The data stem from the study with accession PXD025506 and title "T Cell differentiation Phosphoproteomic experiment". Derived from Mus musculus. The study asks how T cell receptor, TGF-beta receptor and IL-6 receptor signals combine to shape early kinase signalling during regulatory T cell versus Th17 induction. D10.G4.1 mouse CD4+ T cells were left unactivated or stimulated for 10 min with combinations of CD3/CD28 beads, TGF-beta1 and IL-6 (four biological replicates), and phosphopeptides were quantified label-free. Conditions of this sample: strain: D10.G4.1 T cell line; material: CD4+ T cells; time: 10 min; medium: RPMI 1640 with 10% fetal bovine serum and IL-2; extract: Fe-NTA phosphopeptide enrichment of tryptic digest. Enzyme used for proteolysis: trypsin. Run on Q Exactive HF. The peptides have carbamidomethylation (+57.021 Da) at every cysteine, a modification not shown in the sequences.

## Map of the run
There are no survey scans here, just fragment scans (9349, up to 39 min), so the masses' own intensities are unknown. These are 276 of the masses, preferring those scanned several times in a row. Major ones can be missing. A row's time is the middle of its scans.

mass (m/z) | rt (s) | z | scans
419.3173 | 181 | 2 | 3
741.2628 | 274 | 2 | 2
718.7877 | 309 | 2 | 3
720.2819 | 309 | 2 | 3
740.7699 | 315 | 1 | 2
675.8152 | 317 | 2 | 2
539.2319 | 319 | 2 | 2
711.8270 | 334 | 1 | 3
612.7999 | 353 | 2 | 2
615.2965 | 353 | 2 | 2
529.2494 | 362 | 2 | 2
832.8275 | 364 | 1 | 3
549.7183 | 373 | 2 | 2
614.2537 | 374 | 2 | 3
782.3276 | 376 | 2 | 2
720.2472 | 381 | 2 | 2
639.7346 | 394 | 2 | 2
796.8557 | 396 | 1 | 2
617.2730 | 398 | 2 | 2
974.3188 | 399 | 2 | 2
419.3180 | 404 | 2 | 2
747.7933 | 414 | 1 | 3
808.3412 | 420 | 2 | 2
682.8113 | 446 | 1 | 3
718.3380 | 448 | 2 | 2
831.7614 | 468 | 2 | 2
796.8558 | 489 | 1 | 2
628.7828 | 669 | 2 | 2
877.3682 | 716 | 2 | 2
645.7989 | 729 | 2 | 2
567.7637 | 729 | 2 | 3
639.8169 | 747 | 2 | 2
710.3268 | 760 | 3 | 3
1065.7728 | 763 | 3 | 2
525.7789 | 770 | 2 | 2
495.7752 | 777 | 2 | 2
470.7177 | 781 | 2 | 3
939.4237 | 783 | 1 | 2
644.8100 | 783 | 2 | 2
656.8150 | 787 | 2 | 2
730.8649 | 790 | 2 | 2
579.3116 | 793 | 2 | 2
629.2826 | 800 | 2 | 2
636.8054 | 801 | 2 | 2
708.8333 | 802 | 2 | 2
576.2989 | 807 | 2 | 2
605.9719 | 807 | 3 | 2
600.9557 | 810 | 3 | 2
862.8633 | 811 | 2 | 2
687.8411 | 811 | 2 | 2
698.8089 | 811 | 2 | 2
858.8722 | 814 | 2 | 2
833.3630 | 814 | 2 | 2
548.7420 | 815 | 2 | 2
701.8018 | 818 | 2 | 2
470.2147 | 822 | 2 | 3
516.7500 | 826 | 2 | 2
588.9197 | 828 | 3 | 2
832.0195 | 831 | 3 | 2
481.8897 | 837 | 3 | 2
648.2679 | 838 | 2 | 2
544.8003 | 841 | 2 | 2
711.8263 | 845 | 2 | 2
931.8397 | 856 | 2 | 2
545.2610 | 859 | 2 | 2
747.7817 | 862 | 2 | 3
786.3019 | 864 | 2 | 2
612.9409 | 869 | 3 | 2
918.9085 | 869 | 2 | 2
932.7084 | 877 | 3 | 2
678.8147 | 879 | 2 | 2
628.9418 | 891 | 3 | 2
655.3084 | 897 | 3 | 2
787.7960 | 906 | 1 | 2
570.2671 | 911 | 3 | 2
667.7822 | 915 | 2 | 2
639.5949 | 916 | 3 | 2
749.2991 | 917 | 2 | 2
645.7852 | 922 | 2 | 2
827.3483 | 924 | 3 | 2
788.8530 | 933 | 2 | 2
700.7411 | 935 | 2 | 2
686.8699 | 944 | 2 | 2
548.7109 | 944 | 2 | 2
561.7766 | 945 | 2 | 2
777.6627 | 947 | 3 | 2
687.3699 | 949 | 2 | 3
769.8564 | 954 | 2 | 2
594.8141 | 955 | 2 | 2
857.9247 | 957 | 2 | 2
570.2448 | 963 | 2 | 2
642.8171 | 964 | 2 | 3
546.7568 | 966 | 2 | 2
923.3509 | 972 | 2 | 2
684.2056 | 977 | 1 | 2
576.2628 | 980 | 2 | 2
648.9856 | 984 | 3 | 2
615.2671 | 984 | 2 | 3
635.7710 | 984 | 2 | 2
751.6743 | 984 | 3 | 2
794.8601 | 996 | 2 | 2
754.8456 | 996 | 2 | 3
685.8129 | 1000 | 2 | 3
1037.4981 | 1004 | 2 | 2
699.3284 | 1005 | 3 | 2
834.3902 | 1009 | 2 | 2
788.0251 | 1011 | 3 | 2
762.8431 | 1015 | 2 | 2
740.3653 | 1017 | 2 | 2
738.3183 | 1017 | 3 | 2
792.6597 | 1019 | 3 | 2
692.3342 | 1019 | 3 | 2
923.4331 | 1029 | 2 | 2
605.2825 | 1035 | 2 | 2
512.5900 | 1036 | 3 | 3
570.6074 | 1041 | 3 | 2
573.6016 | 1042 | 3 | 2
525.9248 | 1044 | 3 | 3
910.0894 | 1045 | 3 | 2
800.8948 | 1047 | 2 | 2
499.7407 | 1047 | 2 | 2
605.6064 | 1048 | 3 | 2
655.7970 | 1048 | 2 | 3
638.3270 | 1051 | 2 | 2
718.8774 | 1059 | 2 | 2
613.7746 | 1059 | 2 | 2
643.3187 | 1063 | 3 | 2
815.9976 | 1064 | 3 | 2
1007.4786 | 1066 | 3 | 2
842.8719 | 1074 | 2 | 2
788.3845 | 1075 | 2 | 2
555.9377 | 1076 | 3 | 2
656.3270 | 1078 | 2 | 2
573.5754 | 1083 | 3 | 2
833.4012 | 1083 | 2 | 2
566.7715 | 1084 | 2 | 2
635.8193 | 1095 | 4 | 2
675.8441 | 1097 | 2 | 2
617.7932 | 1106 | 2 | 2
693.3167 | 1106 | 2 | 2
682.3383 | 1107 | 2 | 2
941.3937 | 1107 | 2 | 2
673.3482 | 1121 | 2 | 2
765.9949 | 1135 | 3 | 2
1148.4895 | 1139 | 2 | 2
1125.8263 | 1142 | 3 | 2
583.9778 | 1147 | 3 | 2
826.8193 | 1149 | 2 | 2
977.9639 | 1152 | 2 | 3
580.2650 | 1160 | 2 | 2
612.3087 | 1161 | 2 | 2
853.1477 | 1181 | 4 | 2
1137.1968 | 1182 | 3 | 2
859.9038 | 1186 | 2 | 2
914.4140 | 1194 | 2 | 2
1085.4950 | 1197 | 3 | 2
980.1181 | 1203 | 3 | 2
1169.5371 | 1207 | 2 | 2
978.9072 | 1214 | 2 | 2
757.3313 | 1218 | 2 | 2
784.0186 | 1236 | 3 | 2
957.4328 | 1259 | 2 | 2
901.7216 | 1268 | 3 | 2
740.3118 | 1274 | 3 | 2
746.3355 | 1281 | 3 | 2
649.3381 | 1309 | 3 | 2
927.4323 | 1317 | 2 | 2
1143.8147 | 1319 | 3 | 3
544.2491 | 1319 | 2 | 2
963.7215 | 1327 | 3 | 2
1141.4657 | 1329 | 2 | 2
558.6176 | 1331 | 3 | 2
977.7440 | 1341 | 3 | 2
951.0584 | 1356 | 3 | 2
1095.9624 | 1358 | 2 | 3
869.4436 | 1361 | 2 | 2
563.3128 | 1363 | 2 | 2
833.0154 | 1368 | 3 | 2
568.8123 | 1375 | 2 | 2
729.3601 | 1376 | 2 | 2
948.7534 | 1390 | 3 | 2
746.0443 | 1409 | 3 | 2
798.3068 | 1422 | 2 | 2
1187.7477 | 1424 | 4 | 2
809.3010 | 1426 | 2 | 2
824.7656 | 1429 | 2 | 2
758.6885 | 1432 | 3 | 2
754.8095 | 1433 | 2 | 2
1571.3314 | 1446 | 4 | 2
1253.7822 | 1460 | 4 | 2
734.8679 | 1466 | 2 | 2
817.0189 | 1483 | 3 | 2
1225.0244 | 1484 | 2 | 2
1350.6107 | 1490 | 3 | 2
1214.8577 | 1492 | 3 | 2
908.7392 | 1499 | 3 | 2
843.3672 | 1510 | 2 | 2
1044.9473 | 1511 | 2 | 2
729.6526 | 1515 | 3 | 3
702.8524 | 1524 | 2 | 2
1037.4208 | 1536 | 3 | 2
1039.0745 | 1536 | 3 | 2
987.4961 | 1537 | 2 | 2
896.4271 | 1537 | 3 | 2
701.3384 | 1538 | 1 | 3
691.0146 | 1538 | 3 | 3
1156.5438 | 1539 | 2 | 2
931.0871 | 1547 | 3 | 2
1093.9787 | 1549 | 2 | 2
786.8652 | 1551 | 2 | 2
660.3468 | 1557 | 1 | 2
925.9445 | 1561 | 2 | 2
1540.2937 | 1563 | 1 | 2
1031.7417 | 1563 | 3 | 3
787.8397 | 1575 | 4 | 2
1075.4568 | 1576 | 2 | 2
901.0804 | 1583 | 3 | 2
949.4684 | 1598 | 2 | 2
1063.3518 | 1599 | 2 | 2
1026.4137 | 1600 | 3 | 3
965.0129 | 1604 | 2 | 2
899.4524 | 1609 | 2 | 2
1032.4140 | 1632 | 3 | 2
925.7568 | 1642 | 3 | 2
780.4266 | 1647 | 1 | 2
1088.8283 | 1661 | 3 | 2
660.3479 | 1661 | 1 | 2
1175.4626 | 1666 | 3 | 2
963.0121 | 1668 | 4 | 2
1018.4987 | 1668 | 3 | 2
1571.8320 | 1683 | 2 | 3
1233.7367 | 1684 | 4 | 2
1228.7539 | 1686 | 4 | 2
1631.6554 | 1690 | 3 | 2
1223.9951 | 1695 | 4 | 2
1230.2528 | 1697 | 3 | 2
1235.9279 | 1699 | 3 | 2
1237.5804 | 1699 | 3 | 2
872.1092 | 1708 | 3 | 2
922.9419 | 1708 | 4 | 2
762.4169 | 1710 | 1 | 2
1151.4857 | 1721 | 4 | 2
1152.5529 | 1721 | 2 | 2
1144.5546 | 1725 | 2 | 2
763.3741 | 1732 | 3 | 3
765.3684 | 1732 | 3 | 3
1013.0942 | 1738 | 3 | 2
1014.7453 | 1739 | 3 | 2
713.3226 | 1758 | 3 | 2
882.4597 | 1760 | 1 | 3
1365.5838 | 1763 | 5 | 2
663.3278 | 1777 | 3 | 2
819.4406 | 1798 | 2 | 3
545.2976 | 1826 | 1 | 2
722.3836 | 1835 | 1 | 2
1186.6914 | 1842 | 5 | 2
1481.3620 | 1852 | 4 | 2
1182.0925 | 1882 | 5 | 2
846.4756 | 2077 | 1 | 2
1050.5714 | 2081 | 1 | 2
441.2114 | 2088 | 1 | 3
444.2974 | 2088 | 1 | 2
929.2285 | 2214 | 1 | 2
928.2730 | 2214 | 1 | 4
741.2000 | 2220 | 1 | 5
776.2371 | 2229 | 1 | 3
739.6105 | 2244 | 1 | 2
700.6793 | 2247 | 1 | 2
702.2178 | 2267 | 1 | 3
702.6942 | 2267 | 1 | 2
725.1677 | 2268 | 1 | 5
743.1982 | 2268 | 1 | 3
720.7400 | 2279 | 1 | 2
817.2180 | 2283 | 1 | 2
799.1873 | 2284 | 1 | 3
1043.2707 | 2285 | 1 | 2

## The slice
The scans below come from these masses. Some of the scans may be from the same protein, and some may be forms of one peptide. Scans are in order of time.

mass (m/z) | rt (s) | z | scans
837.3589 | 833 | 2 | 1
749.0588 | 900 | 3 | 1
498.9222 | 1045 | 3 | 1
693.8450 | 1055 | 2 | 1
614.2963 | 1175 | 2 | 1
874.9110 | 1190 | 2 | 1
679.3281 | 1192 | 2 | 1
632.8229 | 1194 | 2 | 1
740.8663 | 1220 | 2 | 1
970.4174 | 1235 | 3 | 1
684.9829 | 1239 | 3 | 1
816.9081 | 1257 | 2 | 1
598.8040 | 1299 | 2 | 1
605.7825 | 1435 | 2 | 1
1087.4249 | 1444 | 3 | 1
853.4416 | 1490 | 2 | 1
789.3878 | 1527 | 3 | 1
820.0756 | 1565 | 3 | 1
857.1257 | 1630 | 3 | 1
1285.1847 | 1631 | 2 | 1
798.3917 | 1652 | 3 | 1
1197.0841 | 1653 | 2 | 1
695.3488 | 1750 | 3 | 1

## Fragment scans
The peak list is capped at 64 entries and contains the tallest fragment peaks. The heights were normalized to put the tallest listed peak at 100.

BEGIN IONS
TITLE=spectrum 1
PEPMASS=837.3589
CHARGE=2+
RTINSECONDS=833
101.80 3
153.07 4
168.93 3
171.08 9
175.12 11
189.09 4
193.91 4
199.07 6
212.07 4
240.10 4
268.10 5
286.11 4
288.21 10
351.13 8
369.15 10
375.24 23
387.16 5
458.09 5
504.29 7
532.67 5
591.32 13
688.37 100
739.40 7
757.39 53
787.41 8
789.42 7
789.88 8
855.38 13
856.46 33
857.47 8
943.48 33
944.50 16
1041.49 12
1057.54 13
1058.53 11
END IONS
Match: ESSTNNSVS[+79.9663]PSESLR
Confidence: very strong
Peak labels:
  688.37 y6
  757.39 y7-H3PO4
  856.46 y8-H3PO4
  375.24 y3
  855.38 y7
  591.32 y5
  1057.54 y10-H3PO4
  1041.49 y9
  175.12 y1
  288.21 y2
  504.29 y4
  199.07 b2-H2O
  387.16 b4-H2O
  286.11 b3-H2O
  189.09 a2

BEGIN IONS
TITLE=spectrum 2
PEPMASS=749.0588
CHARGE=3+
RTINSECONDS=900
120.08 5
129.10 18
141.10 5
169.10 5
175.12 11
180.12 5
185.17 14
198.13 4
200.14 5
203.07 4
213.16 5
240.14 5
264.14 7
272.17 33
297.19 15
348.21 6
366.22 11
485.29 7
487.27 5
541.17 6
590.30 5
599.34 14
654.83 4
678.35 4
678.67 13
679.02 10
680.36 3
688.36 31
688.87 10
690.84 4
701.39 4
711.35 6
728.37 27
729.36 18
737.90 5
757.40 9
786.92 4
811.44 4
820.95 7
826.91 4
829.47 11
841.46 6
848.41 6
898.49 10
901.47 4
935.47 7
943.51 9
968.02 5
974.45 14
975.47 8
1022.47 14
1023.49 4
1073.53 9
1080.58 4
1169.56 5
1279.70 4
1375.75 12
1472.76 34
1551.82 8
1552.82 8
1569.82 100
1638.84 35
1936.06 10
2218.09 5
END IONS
Match: VIPAKS[+79.9663]PPPPTHNTQLGAPSR
Confidence: very strong
Peak labels:
  1569.82 y15
  1638.84 y16-H3PO4
  1472.76 y14
  688.36 y13^2+
  728.37 y14-NH3^2+
  297.19 int. PAK
  185.17 a2
  829.47 y8
  175.12 y1
  943.51 b19-H3PO4^2+
  1073.53 y20^2+
  1552.82 y15-NH3
  1551.82 y15-H2O
  935.47 b18-NH3^2+
  200.14 int. AK
  487.27 y5
  141.10 int. PA-CO
  213.16 b2
  169.10 int. PA
  968.02 y19-H3PO4^2+
  1080.58 y10
  811.44 y8-H2O

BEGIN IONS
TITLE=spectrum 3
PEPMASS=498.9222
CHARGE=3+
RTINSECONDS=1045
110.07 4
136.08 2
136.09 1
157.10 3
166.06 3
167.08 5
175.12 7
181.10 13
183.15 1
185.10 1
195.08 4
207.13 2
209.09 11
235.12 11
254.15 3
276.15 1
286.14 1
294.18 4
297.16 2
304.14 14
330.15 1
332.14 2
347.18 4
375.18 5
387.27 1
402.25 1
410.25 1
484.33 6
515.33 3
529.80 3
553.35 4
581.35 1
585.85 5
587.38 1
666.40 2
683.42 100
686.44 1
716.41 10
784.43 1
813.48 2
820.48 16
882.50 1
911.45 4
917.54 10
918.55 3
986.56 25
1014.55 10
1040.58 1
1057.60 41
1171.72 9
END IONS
Match: EPLAS[+79.9663]PHPAQLVR
Confidence: very strong
Peak labels:
  683.42 y6
  1057.60 y10-H3PO4
  986.56 y9-H3PO4
  820.48 y7
  209.09 b2-H2O
  235.12 int. PH
  917.54 y8
  175.12 y1
  585.85 y11-H3PO4^2+
  110.07 Imm-H
  515.33 y4
  666.40 y6-NH3
  207.13 int. PH-CO
  297.16 int. PAQ
  387.27 y3

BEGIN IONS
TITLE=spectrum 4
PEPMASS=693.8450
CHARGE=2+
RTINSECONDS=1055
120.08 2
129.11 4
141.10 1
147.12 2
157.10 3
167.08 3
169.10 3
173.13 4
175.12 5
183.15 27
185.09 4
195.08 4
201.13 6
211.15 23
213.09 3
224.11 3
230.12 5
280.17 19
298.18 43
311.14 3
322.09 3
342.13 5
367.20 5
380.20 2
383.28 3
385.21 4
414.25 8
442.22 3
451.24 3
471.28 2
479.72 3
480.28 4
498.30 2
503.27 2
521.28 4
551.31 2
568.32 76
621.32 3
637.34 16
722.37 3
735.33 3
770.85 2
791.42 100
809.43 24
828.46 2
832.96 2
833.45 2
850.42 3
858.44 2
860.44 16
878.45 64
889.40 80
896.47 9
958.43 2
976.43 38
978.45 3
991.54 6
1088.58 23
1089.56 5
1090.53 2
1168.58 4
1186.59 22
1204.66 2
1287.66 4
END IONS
Match: LSPLSPGS[+79.9663]PGPAAR
Confidence: very strong
Peak labels:
  791.42 y9-H3PO4
  889.40 y9
  568.32 y6
  878.45 y10-H3PO4
  298.18 b3
  976.43 y10
  183.15 int. PL-CO
  1088.58 y12-H3PO4
  211.15 int. PL
  1186.59 y12
  280.17 b3-H2O
  637.34 y7-H3PO4
  414.25 y4
  201.13 b2
  991.54 y11-H3PO4
  175.12 y1
  1168.58 y12-H2O
  480.28 b5-H2O
  185.09 int. SP
  385.21 int. SPLS
  173.13 a2
  167.08 int. SP-H2O
  479.72 y10-H2O^2+
  157.10 int. SP-CO
  735.33 y7
  958.43 y10-H2O
  498.30 b5
  471.28 y5
  551.31 y6-NH3

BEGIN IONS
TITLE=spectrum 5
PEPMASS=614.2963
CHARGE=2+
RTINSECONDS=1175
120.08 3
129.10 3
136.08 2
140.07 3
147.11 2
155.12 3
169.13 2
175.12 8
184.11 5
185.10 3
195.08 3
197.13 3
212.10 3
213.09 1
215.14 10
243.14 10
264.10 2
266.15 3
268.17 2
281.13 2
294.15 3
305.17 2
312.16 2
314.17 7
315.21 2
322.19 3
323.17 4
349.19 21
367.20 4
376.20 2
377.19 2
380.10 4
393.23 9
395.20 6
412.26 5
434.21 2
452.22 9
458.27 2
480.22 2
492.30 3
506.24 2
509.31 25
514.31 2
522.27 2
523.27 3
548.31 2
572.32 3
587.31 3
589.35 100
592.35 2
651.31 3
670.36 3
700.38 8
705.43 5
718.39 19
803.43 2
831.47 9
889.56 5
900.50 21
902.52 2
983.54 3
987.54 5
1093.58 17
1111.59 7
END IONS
Match: QTS[+79.9663]LEPVAFR
Confidence: strong
Peak labels:
  589.35 y5
  900.50 y8-H3PO4
  718.39 y6
  243.14 int. LE
  215.14 int. LE-CO
  831.47 y7
  393.23 y3
  700.38 y6-H2O
  197.13 int. PV
  120.08 Imm-F
  212.10 b2-H2O
  492.30 y4
  322.19 y2
  572.32 y5-NH3
  376.20 y3-NH3
  169.13 int. PV-CO
  268.17 int. PVA
  213.09 b2-NH3

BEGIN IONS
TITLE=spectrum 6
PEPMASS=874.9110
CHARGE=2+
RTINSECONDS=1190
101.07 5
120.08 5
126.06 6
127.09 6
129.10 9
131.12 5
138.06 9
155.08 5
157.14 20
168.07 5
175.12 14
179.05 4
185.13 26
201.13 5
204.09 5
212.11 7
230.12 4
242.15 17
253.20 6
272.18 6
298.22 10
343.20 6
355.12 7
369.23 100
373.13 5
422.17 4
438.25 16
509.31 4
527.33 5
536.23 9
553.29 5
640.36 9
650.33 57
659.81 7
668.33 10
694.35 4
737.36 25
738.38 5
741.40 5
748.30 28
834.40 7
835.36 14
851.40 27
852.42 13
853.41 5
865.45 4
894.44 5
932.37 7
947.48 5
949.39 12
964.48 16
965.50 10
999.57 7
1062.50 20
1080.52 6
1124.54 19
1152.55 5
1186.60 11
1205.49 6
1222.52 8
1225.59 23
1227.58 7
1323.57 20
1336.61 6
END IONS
Match: ALIQTCLNSPDS[+79.9663]PPR
Confidence: very strong
Peak labels:
  369.23 y3
  650.33 y6-H3PO4
  748.30 y6
  851.40 y8-H3PO4
  185.13 b2
  737.36 y7-H3PO4
  1225.59 y11-H3PO4
  157.14 a2
  1323.57 y11
  1124.54 y10-H3PO4
  242.15 int. IQ
  964.48 y9-H3PO4
  438.25 y4-H3PO4
  175.12 y1
  835.36 y7
  949.39 y8
  298.22 b3
  536.23 y4
  1222.52 y10
  932.37 y8-NH3
  212.11 int. QT-H2O
  343.20 int. IQT
  1205.49 y10-NH3
  272.18 y2
  101.07 Imm-Q
  527.33 b5
  553.29 y5-H3PO4
  509.31 b5-H2O
  230.12 int. QT

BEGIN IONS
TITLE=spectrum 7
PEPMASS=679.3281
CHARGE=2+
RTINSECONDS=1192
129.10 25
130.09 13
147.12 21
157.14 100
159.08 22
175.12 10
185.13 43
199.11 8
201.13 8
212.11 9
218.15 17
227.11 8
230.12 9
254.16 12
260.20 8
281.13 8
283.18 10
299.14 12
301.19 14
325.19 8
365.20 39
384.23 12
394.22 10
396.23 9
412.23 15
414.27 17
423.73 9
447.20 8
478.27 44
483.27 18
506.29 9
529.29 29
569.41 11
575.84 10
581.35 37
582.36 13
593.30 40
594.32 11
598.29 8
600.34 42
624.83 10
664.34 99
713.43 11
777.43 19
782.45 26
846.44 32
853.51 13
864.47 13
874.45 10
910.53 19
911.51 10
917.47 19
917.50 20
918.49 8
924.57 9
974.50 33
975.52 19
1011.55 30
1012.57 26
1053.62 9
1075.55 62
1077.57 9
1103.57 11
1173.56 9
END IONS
Match: AITGAS[+79.9663]LADIM[+15.9949]AK
Confidence: strong
Other possibilities: AIT[+79.9663]GASLADIM[+15.9949]AK (very weak)
These differ only in where the modification sits.
Peak labels (first sequence):
  157.14 a2
  664.34 y6
  1075.55 y11-H3PO4
  478.27 y4
  185.13 b2
  600.34 y6-CH4SO
  593.30 y5
  974.50 y10-H3PO4
  846.44 y8-H3PO4
  129.10 y1-H2O
  147.12 y1
  777.43 y7
  414.27 y4-CH4SO
  218.15 y2
  130.09 y1-NH3
  423.73 y8-H3PO4^2+
  396.23 b5-H2O
  201.13 y2-NH3

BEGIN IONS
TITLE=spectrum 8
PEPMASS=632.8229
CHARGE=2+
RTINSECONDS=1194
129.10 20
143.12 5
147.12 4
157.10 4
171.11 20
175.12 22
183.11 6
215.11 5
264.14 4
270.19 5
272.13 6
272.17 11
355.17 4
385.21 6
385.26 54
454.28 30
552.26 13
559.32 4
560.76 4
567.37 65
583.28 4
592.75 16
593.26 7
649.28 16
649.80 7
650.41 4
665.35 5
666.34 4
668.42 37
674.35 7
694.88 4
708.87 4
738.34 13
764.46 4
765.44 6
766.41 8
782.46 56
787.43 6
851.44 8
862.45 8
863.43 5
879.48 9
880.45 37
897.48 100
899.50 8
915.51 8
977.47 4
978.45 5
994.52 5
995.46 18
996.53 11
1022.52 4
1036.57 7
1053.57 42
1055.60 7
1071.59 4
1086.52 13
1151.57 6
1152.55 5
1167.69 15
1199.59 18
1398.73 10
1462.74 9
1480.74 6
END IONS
Match: LGVDNTLS[+79.9663]PIR
Confidence: very strong
Peak labels:
  897.48 y8-H3PO4
  567.37 y5-H3PO4
  782.46 y7-H3PO4
  385.26 y3
  1053.57 y10-H3PO4
  668.42 y6-H3PO4
  454.28 y4-H3PO4
  175.12 y1
  171.11 b2
  129.10 int. GV-CO
  995.46 y8
  552.26 y4
  385.21 b4
  143.12 a2
  665.35 y5
  270.19 b3
  583.28 b6-NH3
  157.10 int. GV

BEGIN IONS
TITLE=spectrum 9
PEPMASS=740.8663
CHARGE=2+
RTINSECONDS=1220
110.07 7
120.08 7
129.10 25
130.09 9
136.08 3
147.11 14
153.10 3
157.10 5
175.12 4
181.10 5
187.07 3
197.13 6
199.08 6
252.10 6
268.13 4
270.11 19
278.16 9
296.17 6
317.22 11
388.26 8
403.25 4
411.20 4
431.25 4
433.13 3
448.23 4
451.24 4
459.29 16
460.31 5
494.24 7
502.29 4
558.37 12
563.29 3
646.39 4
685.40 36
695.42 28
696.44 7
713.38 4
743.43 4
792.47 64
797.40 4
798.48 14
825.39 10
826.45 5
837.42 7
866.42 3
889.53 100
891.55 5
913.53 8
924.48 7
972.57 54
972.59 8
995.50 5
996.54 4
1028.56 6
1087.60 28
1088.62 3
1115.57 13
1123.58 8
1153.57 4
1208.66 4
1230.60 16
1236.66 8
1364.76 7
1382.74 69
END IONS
Match: [-17.0265]-QIADT[+79.9663]PPHVAAGLK
Confidence: very strong
Peak labels:
  889.53 y9
  792.47 y8
  972.57 y10-H3PO4
  1087.60 y11-H3PO4
  695.42 y7
  129.10 y1-H2O
  459.29 y5
  147.11 y1
  558.37 y6
  317.22 y3
  825.39 b8-H3PO4
  130.09 y1-NH3
  388.26 y4
  1236.66 b13-H3PO4
  110.07 Imm-H
  197.13 a2
  296.17 b3
  995.50 b10-H3PO4
  187.07 int. AD

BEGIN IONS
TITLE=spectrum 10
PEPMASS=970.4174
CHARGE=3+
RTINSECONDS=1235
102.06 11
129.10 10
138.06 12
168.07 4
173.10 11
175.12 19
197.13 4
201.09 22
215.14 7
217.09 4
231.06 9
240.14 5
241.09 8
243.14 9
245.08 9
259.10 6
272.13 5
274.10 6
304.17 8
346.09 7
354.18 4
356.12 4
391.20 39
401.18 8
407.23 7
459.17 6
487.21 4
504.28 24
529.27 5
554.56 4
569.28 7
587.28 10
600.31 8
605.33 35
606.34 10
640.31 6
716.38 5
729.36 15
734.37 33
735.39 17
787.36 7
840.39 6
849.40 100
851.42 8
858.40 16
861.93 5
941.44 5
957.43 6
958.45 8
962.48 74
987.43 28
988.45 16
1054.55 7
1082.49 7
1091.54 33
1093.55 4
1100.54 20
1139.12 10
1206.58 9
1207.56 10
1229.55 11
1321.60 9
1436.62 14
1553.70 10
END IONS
Match: AEAEKAEEELEEDDDDELDETLSER
Confidence: very strong
Peak labels:
  849.40 y7
  962.48 y8
  391.20 y3
  605.33 y5
  1091.54 y9
  734.37 y6
  987.43 b9
  504.28 y4
  201.09 b2
  1100.54 b10
  175.12 y1
  858.40 b8
  729.36 b7
  1436.62 y12
  1229.55 b11
  173.10 a2
  102.06 Imm-E
  1206.58 y10
  231.06 int. DD
  1321.60 y11
  401.18 b4
  600.31 b6
  304.17 y2
  1082.49 b10-H2O
  346.09 int. DDD
  840.39 b8-H2O
  459.17 int. AEEE
  272.13 b3
  529.27 b5
  217.09 int. SE

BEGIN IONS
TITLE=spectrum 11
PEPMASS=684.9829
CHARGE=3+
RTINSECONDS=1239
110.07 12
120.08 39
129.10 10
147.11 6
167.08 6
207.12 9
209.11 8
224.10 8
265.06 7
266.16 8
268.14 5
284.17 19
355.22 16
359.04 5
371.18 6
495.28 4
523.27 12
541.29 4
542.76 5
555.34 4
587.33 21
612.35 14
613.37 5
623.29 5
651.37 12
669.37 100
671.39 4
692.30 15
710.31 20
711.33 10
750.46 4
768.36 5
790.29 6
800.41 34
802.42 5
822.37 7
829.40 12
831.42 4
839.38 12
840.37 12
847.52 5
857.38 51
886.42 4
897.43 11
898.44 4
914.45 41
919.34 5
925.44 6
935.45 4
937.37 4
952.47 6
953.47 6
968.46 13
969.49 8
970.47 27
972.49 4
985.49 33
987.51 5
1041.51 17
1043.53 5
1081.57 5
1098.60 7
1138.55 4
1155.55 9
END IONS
Match: S[+79.9663]PTGPSNSFLANMGGTVAHK
Confidence: strong
Peak labels:
  669.37 y7
  857.38 b9-H3PO4
  914.45 y9
  120.08 Imm-F
  800.41 y8
  985.49 y10
  970.47 b10-H3PO4
  710.31 b8-H3PO4
  284.17 y2
  1041.51 b11-H3PO4
  612.35 y6
  968.46 y10-NH3
  651.37 y7-H2O
  110.07 Imm-H
  897.43 y9-NH3
  129.10 y1-H2O
  1155.55 b12-H3PO4
  266.16 y2-H2O
  167.08 b2-H3PO4
  147.11 y1
  790.29 b8-H2O
  541.29 y11-NH3^2+
  886.42 y18-NH3^2+

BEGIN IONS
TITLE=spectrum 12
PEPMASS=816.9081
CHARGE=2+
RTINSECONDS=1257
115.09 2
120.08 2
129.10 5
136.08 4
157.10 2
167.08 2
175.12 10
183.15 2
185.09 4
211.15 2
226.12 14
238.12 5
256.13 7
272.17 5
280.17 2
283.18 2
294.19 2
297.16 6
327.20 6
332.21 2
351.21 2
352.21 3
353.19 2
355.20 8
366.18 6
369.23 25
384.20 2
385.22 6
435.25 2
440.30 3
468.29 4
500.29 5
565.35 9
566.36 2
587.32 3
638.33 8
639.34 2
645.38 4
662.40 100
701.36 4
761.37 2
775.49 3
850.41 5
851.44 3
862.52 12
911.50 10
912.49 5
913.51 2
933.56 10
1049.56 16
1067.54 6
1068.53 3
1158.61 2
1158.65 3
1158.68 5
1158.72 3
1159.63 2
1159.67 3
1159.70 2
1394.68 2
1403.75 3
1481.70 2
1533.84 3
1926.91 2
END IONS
Match: IPSAVSS[+79.9663]PLNSPLDR
Confidence: weak
Other possibilities: IPSAVS[+79.9663]SPLNSPLDR (weak)
These differ only in where the modification sits.
Peak labels (first sequence):
  175.12 y1
  911.50 y8
  385.22 y3-H2O
  1067.54 y10-H3PO4
  500.29 y4
  468.29 b5
  701.36 y6
  587.32 y5
  211.15 b2
  183.15 a2
  280.17 b3-H2O

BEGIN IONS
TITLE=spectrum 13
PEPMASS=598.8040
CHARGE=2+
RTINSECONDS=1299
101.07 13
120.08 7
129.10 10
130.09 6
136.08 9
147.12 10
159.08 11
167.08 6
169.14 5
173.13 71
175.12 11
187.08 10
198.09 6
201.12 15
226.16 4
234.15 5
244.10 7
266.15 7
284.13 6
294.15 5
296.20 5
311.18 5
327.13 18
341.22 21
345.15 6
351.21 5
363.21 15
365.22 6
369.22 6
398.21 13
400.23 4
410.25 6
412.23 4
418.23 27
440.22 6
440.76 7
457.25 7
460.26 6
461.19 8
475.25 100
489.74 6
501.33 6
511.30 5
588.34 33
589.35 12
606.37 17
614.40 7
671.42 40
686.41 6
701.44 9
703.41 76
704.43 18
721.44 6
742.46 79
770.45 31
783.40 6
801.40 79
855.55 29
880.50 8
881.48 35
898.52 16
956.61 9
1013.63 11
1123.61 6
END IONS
Match: SLQS[+79.9663]LLGPSSK
Confidence: very strong
Peak labels:
  475.25 y5
  173.13 a2
  588.34 y6
  770.45 y8-H3PO4
  418.23 y4
  898.52 y9-H3PO4
  201.12 b2
  101.07 Imm-Q
  398.21 b4-H3PO4
  129.10 y1-H2O
  147.12 y1
  457.25 y5-H2O
  489.74 y9-H2O^2+
  130.09 y1-NH3
  311.18 b3-H2O
  234.15 y2
  400.23 y4-H2O

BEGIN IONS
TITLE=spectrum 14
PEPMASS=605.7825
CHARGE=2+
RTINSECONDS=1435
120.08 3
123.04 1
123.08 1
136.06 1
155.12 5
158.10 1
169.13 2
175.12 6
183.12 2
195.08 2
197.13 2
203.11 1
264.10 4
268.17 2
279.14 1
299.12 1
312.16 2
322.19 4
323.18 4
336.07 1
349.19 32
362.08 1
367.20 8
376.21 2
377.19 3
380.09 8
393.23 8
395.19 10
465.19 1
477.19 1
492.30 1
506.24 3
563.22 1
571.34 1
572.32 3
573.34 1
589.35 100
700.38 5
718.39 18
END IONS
Relative to scan 5, the neutral mass is about 17.03 Da lighter. The peaks in common include that scan's y2, y3, y5 and y6.
Match: [-17.0265]-QT[+79.9663]SLEPVAFR
Confidence: weak
Other possibilities: [-17.0265]-QTS[+79.9663]LEPVAFR (weak)
These differ only in where the modification sits.
Peak labels (first sequence):
  589.35 y5
  718.39 y6
  395.19 b4-H3PO4
  393.23 y3
  380.09 b3
  175.12 y1
  700.38 y6-H2O
  322.19 y2
  572.32 y5-NH3
  120.08 Imm-F
  268.17 int. PVA
  195.08 b2-H3PO4
  197.13 int. PV
  169.13 int. PV-CO
  158.10 y1-NH3

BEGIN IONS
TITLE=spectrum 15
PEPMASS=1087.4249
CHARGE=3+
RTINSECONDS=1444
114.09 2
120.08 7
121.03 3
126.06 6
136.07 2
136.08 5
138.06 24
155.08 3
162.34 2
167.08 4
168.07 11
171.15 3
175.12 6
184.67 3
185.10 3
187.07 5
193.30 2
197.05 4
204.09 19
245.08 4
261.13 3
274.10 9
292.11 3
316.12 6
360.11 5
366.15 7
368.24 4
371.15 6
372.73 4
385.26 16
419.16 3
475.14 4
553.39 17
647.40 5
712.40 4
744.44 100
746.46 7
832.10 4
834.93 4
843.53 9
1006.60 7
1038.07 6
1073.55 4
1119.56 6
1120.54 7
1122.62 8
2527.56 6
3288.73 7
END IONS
Match: ADEAT[+79.9663]AGGSRS[+79.9663]EDEDEDDEDYVPYVPLR
Confidence: very weak
Other possibilities: ADEAT[+79.9663]AGGS[+79.9663]RSEDEDEDDEDYVPYVPLR (very weak); ADEATAGGS[+79.9663]RS[+79.9663]EDEDEDDEDYVPYVPLR (very weak)
These differ only in where the modification sits.
Peak labels (first sequence):
  744.44 y6
  385.26 y3
  843.53 y7
  1006.60 y8
  316.12 b3
  175.12 y1
  647.40 y5
  187.07 b2
  136.08 Imm-Y
  372.73 y6^2+
  475.14 int. DEDD
  368.24 y3-NH3

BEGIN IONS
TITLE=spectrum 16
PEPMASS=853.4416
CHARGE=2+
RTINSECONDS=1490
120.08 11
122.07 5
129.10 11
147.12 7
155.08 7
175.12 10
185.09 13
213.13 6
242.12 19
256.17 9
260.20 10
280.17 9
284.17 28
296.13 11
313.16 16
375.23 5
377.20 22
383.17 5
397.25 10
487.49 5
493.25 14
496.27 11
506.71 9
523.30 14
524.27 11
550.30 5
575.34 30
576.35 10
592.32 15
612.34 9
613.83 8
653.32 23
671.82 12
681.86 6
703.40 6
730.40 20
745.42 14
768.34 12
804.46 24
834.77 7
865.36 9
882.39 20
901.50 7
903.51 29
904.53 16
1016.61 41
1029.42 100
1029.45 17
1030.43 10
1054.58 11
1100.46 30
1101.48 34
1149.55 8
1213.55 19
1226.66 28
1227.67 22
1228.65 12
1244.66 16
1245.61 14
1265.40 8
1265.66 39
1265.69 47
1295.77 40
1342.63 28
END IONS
Match: [+42.0106]-AQAPT[+79.9663]VIVTQPGFVR
Confidence: very strong
Peak labels:
  1016.61 y9
  1295.77 y12-H3PO4
  575.34 y5
  903.51 y8
  804.46 prec-H3PO4^2+
  242.12 b2
  313.16 b3
  493.25 b5-H3PO4
  296.13 b3-NH3
  120.08 Imm-F
  175.12 y1
  703.40 y6

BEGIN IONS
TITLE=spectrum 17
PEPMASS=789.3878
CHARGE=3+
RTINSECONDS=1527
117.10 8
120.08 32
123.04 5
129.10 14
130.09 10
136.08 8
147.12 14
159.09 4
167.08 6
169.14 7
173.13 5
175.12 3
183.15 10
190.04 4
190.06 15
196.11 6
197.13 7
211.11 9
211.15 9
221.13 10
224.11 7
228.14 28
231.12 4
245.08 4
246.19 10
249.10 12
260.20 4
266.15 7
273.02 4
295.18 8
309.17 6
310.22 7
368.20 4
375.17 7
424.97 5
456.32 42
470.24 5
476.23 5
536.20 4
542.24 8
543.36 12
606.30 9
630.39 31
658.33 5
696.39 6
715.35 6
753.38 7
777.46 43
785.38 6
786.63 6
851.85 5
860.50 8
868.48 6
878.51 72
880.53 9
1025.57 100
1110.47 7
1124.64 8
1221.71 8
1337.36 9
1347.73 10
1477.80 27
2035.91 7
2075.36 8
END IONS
Match: VQM[+15.9949]TSLGSTGS[+79.9663]PVFTFSSPIVK
Confidence: weak
Other possibilities: VQM[+15.9949]TS[+79.9663]LGSTGSPVFTFSSPIVK (very weak); VQM[+15.9949]TSLGS[+79.9663]TGSPVFTFSSPIVK (very weak)
These differ only in where the modification sits.
Peak labels (first sequence):
  1025.57 y9
  878.51 y8
  777.46 y7
  456.32 y4
  120.08 Imm-F
  630.39 y6
  228.14 b2
  129.10 y1-H2O
  147.12 y1
  543.36 y5
  130.09 y1-NH3
  246.19 y2
  183.15 int. PI-CO
  1347.73 y13-H3PO4
  211.15 int. PI
  211.11 b2-NH3
  1124.64 y10
  1221.71 y11
  860.50 y8-H2O
  375.17 b3
  197.13 int. PV
  169.14 int. PV-CO
  310.22 int. PIV
  715.35 b7-H2O
  476.23 b4
  658.33 b6-H2O

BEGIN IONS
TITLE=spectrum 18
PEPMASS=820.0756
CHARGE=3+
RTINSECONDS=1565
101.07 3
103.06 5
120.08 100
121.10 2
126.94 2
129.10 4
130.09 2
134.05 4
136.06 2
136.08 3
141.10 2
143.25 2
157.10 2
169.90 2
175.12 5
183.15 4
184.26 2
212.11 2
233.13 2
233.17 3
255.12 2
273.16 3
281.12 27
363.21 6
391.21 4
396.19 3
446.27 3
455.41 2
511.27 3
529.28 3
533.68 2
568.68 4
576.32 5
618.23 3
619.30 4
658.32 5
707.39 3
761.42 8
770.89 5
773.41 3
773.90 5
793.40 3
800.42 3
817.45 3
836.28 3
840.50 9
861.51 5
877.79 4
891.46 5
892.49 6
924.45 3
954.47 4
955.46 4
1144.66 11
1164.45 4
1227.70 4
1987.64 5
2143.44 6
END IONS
Match: no peptide assigned

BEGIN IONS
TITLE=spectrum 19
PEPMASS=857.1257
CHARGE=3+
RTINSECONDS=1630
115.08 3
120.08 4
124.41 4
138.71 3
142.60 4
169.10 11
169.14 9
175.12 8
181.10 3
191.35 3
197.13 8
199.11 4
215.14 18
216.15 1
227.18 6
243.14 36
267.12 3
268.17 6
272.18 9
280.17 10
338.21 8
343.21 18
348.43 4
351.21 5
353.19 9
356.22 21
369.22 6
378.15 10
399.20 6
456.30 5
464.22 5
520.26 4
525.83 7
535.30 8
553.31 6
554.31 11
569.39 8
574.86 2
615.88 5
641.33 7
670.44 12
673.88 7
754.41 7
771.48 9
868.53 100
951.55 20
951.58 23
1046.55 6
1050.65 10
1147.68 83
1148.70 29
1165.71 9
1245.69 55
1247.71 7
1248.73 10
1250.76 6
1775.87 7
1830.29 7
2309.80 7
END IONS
Match: ELILSSEPSPAVTPVT[+79.9663]PTTLIAPR
Confidence: very strong
Peak labels:
  868.53 y8
  1147.68 y11-H3PO4
  1245.69 y11
  243.14 b2
  356.22 b3
  951.55 y9-H3PO4
  215.14 a2
  343.21 y3
  670.44 y6
  169.10 int. PA
  1050.65 y10-H3PO4
  1248.73 y12-H3PO4
  169.14 int. PV-CO
  272.18 y2
  771.48 y7
  353.19 int. PSPA
  338.21 b3-H2O
  569.39 y5
  197.13 int. PV
  175.12 y1
  525.83 y10-H3PO4^2+
  673.88 y12^2+
  754.41 b7-H2O
  268.17 int. PAV
  227.18 int. LI
  456.30 y4
  199.11 int. TP
  181.10 int. TP-H2O

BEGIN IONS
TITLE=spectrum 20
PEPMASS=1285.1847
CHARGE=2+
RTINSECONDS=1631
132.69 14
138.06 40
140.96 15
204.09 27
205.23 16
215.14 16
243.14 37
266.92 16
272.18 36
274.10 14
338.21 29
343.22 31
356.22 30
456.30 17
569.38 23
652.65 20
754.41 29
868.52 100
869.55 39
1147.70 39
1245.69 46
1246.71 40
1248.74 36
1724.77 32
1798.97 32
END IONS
The same neutral mass as scan 19, at another charge and at about the same time. The peaks in common include scan 19's b2, b3, y2, y3, y4, y5, y8 and y11.
Match: ELILSSEPSPAVTPVT[+79.9663]PTTLIAPR
Confidence: moderate
Other possibilities: ELILSSEPSPAVTPVTPT[+79.9663]TLIAPR (very weak); ELILSSEPSPAVTPVTPTT[+79.9663]LIAPR (very weak)
These differ only in where the modification sits.
Peak labels (first sequence):
  868.52 y8
  1245.69 y11
  1147.70 y11-H3PO4
  243.14 b2
  272.18 y2
  1248.74 y12-H3PO4
  343.22 y3
  356.22 b3
  338.21 b3-H2O
  754.41 b7-H2O
  569.38 y5
  456.30 y4
  215.14 a2

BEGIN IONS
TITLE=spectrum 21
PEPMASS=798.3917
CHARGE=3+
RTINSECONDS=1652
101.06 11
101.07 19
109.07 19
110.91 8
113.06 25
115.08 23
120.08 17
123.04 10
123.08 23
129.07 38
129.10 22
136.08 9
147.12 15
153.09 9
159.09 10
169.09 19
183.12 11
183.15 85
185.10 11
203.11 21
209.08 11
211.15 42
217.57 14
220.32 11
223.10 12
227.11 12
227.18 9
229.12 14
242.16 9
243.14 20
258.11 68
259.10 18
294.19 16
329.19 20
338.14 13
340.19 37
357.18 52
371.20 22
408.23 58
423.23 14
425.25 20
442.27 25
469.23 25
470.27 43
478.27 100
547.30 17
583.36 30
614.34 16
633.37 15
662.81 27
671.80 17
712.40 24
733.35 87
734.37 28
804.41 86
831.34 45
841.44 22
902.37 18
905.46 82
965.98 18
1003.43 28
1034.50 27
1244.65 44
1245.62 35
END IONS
Match: GAEVLLEEPLPLETAGES[+79.9663]PSFK
Confidence: very strong
Peak labels:
  478.27 y4
  733.35 y7-H3PO4
  804.41 y8-H3PO4
  905.46 y9-H3PO4
  258.11 b3
  357.18 b4
  831.34 y7
  1244.65 y12-H3PO4
  470.27 b5
  129.07 b2
  340.19 int. EPL
  583.36 b6
  1003.43 y9
  1034.50 y10-H3PO4
  662.81 y12-H2O^2+
  442.27 a5
  712.40 b7
  841.44 b8
  129.10 y1-H2O
  329.19 a4
  101.07 a2
  902.37 y8
  671.80 y12^2+
  547.30 y5-H3PO4
  120.08 Imm-F
  294.19 y2
  147.12 y1

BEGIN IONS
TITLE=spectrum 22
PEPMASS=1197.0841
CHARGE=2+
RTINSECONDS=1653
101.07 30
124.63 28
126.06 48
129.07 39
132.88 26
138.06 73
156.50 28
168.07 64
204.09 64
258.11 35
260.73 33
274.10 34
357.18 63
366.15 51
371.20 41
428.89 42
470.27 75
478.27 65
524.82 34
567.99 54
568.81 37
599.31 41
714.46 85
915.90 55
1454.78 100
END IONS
Same neutral mass as scan 21, in a different charge state and at about the same time. Recurring here: that scan's b2, b3, b4, b5 and y4.
Match: GAEVLLEEPLPLETAGES[+79.9663]PSFK
Confidence: weak
Peak labels:
  1454.78 y14-H3PO4
  470.27 b5
  478.27 y4
  357.18 b4
  129.07 b2
  258.11 b3
  101.07 a2

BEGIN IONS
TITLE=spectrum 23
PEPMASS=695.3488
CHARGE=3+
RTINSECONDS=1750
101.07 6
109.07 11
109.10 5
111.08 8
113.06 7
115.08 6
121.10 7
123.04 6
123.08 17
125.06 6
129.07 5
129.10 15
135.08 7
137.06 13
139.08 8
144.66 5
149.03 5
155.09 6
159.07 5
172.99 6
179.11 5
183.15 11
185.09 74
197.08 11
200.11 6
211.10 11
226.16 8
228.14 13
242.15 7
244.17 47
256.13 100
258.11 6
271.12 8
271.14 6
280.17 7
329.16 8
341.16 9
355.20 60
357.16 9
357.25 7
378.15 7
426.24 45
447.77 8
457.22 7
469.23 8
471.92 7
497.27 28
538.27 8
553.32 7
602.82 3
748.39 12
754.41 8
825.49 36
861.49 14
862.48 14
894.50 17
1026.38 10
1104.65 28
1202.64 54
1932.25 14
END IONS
Match: [+42.0106]-AAAVAAAGAGEPLS[+79.9663]PEELLPK
Confidence: strong
Peak labels:
  256.13 b3
  185.09 b2
  355.20 b4
  244.17 y2
  426.24 b5
  825.49 y7
  497.27 b6
  1104.65 y10-H3PO4
  894.50 y8-H3PO4
  129.10 y1-H2O
  228.14 a3
  469.23 int. PEEL
  226.16 y2-H2O
  357.25 y3
  242.15 int. AAV
  258.11 int. AGE
  271.14 int. AAAG
  101.07 int. AG-CO
  200.11 int. AAG
  129.07 int. AG

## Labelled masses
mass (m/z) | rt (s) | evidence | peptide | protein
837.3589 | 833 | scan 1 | ESSTNNSVS[+79.9663]PSESLR | Tle3
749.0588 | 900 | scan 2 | VIPAKS[+79.9663]PPPPTHNTQLGAPSR | Mef2d
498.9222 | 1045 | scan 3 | EPLAS[+79.9663]PHPAQLVR | a variant or close relative of Acin1
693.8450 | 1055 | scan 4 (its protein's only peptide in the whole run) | LSPLSPGS[+79.9663]PGPAAR | Aebp2 (rests on one peptide)
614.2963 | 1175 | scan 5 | QTS[+79.9663]LEPVAFR | Coro7
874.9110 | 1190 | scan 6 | ALIQTCLNSPDS[+79.9663]PPR | Srf
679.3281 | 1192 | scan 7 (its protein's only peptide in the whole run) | AITGAS[+79.9663]LADIM[+15.9949]AK (site uncertain) | Rpl24 (rests on one peptide)
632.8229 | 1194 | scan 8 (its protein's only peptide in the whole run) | LGVDNTLS[+79.9663]PIR | Orc1 (rests on one peptide)
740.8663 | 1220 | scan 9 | [-17.0265]-QIADT[+79.9663]PPHVAAGLK | Rbm17
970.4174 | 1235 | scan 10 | AEAEKAEEELEEDDDDELDETLSER | Tomm22
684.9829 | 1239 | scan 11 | S[+79.9663]PTGPSNSFLANMGGTVAHK | Rbm17
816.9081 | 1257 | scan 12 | IPSAVSS[+79.9663]PLNSPLDR (site uncertain) | Nup153
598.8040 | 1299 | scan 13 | SLQS[+79.9663]LLGPSSK | Coro7
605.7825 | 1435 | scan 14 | [-17.0265]-QT[+79.9663]SLEPVAFR (site uncertain) | Coro7
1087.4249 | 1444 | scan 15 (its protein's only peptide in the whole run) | ADEAT[+79.9663]AGGSRS[+79.9663]EDEDEDDEDYVPYVPLR (only a guess) | Ddx41, if the peptide is right (rests on one peptide)
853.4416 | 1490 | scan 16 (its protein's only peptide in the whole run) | [+42.0106]-AQAPT[+79.9663]VIVTQPGFVR | Plac8 (rests on one peptide)
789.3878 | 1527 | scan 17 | VQM[+15.9949]TSLGSTGS[+79.9663]PVFTFSSPIVK (site uncertain) | Nup153
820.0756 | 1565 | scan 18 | unlabelled | -
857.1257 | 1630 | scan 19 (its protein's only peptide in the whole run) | ELILSSEPSPAVTPVT[+79.9663]PTTLIAPR | Snx2 (rests on one peptide)
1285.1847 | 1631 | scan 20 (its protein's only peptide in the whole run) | ELILSSEPSPAVTPVT[+79.9663]PTTLIAPR (site uncertain) | Snx2 (rests on one peptide)
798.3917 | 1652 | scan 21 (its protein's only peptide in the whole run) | GAEVLLEEPLPLETAGES[+79.9663]PSFK | Znf263 (rests on one peptide)
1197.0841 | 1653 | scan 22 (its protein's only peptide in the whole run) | GAEVLLEEPLPLETAGES[+79.9663]PSFK (uncertain) | Znf263, if the peptide is right (rests on one peptide)
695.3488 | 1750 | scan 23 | [+42.0106]-AAAVAAAGAGEPLS[+79.9663]PEELLPK | Tomm22

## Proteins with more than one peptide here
- Scans 5, 13 and 14: 2 peptides of Coronin-7 (Coro7, Q9D2V7). These scans cover residues 459-469 and 802-811 of its 922 residues.
- Scans 9 and 11: 2 peptides of Splicing factor 45 (Rbm17, Q8JZX4). These scans cover residues 67-80 and 222-241 of its 405 residues.
- Scans 10 and 23: 2 peptides of Mitochondrial import receptor subunit TOM22 homolog (Tomm22, Q9CPQ3). These scans cover residues 2-47 of its 142 residues.
- Scans 12 and 17: 2 peptides of Nuclear pore complex protein Nup153 (Nup153, E9Q3G8). These scans cover residues 329-343 and 510-531 of its 1462 residues.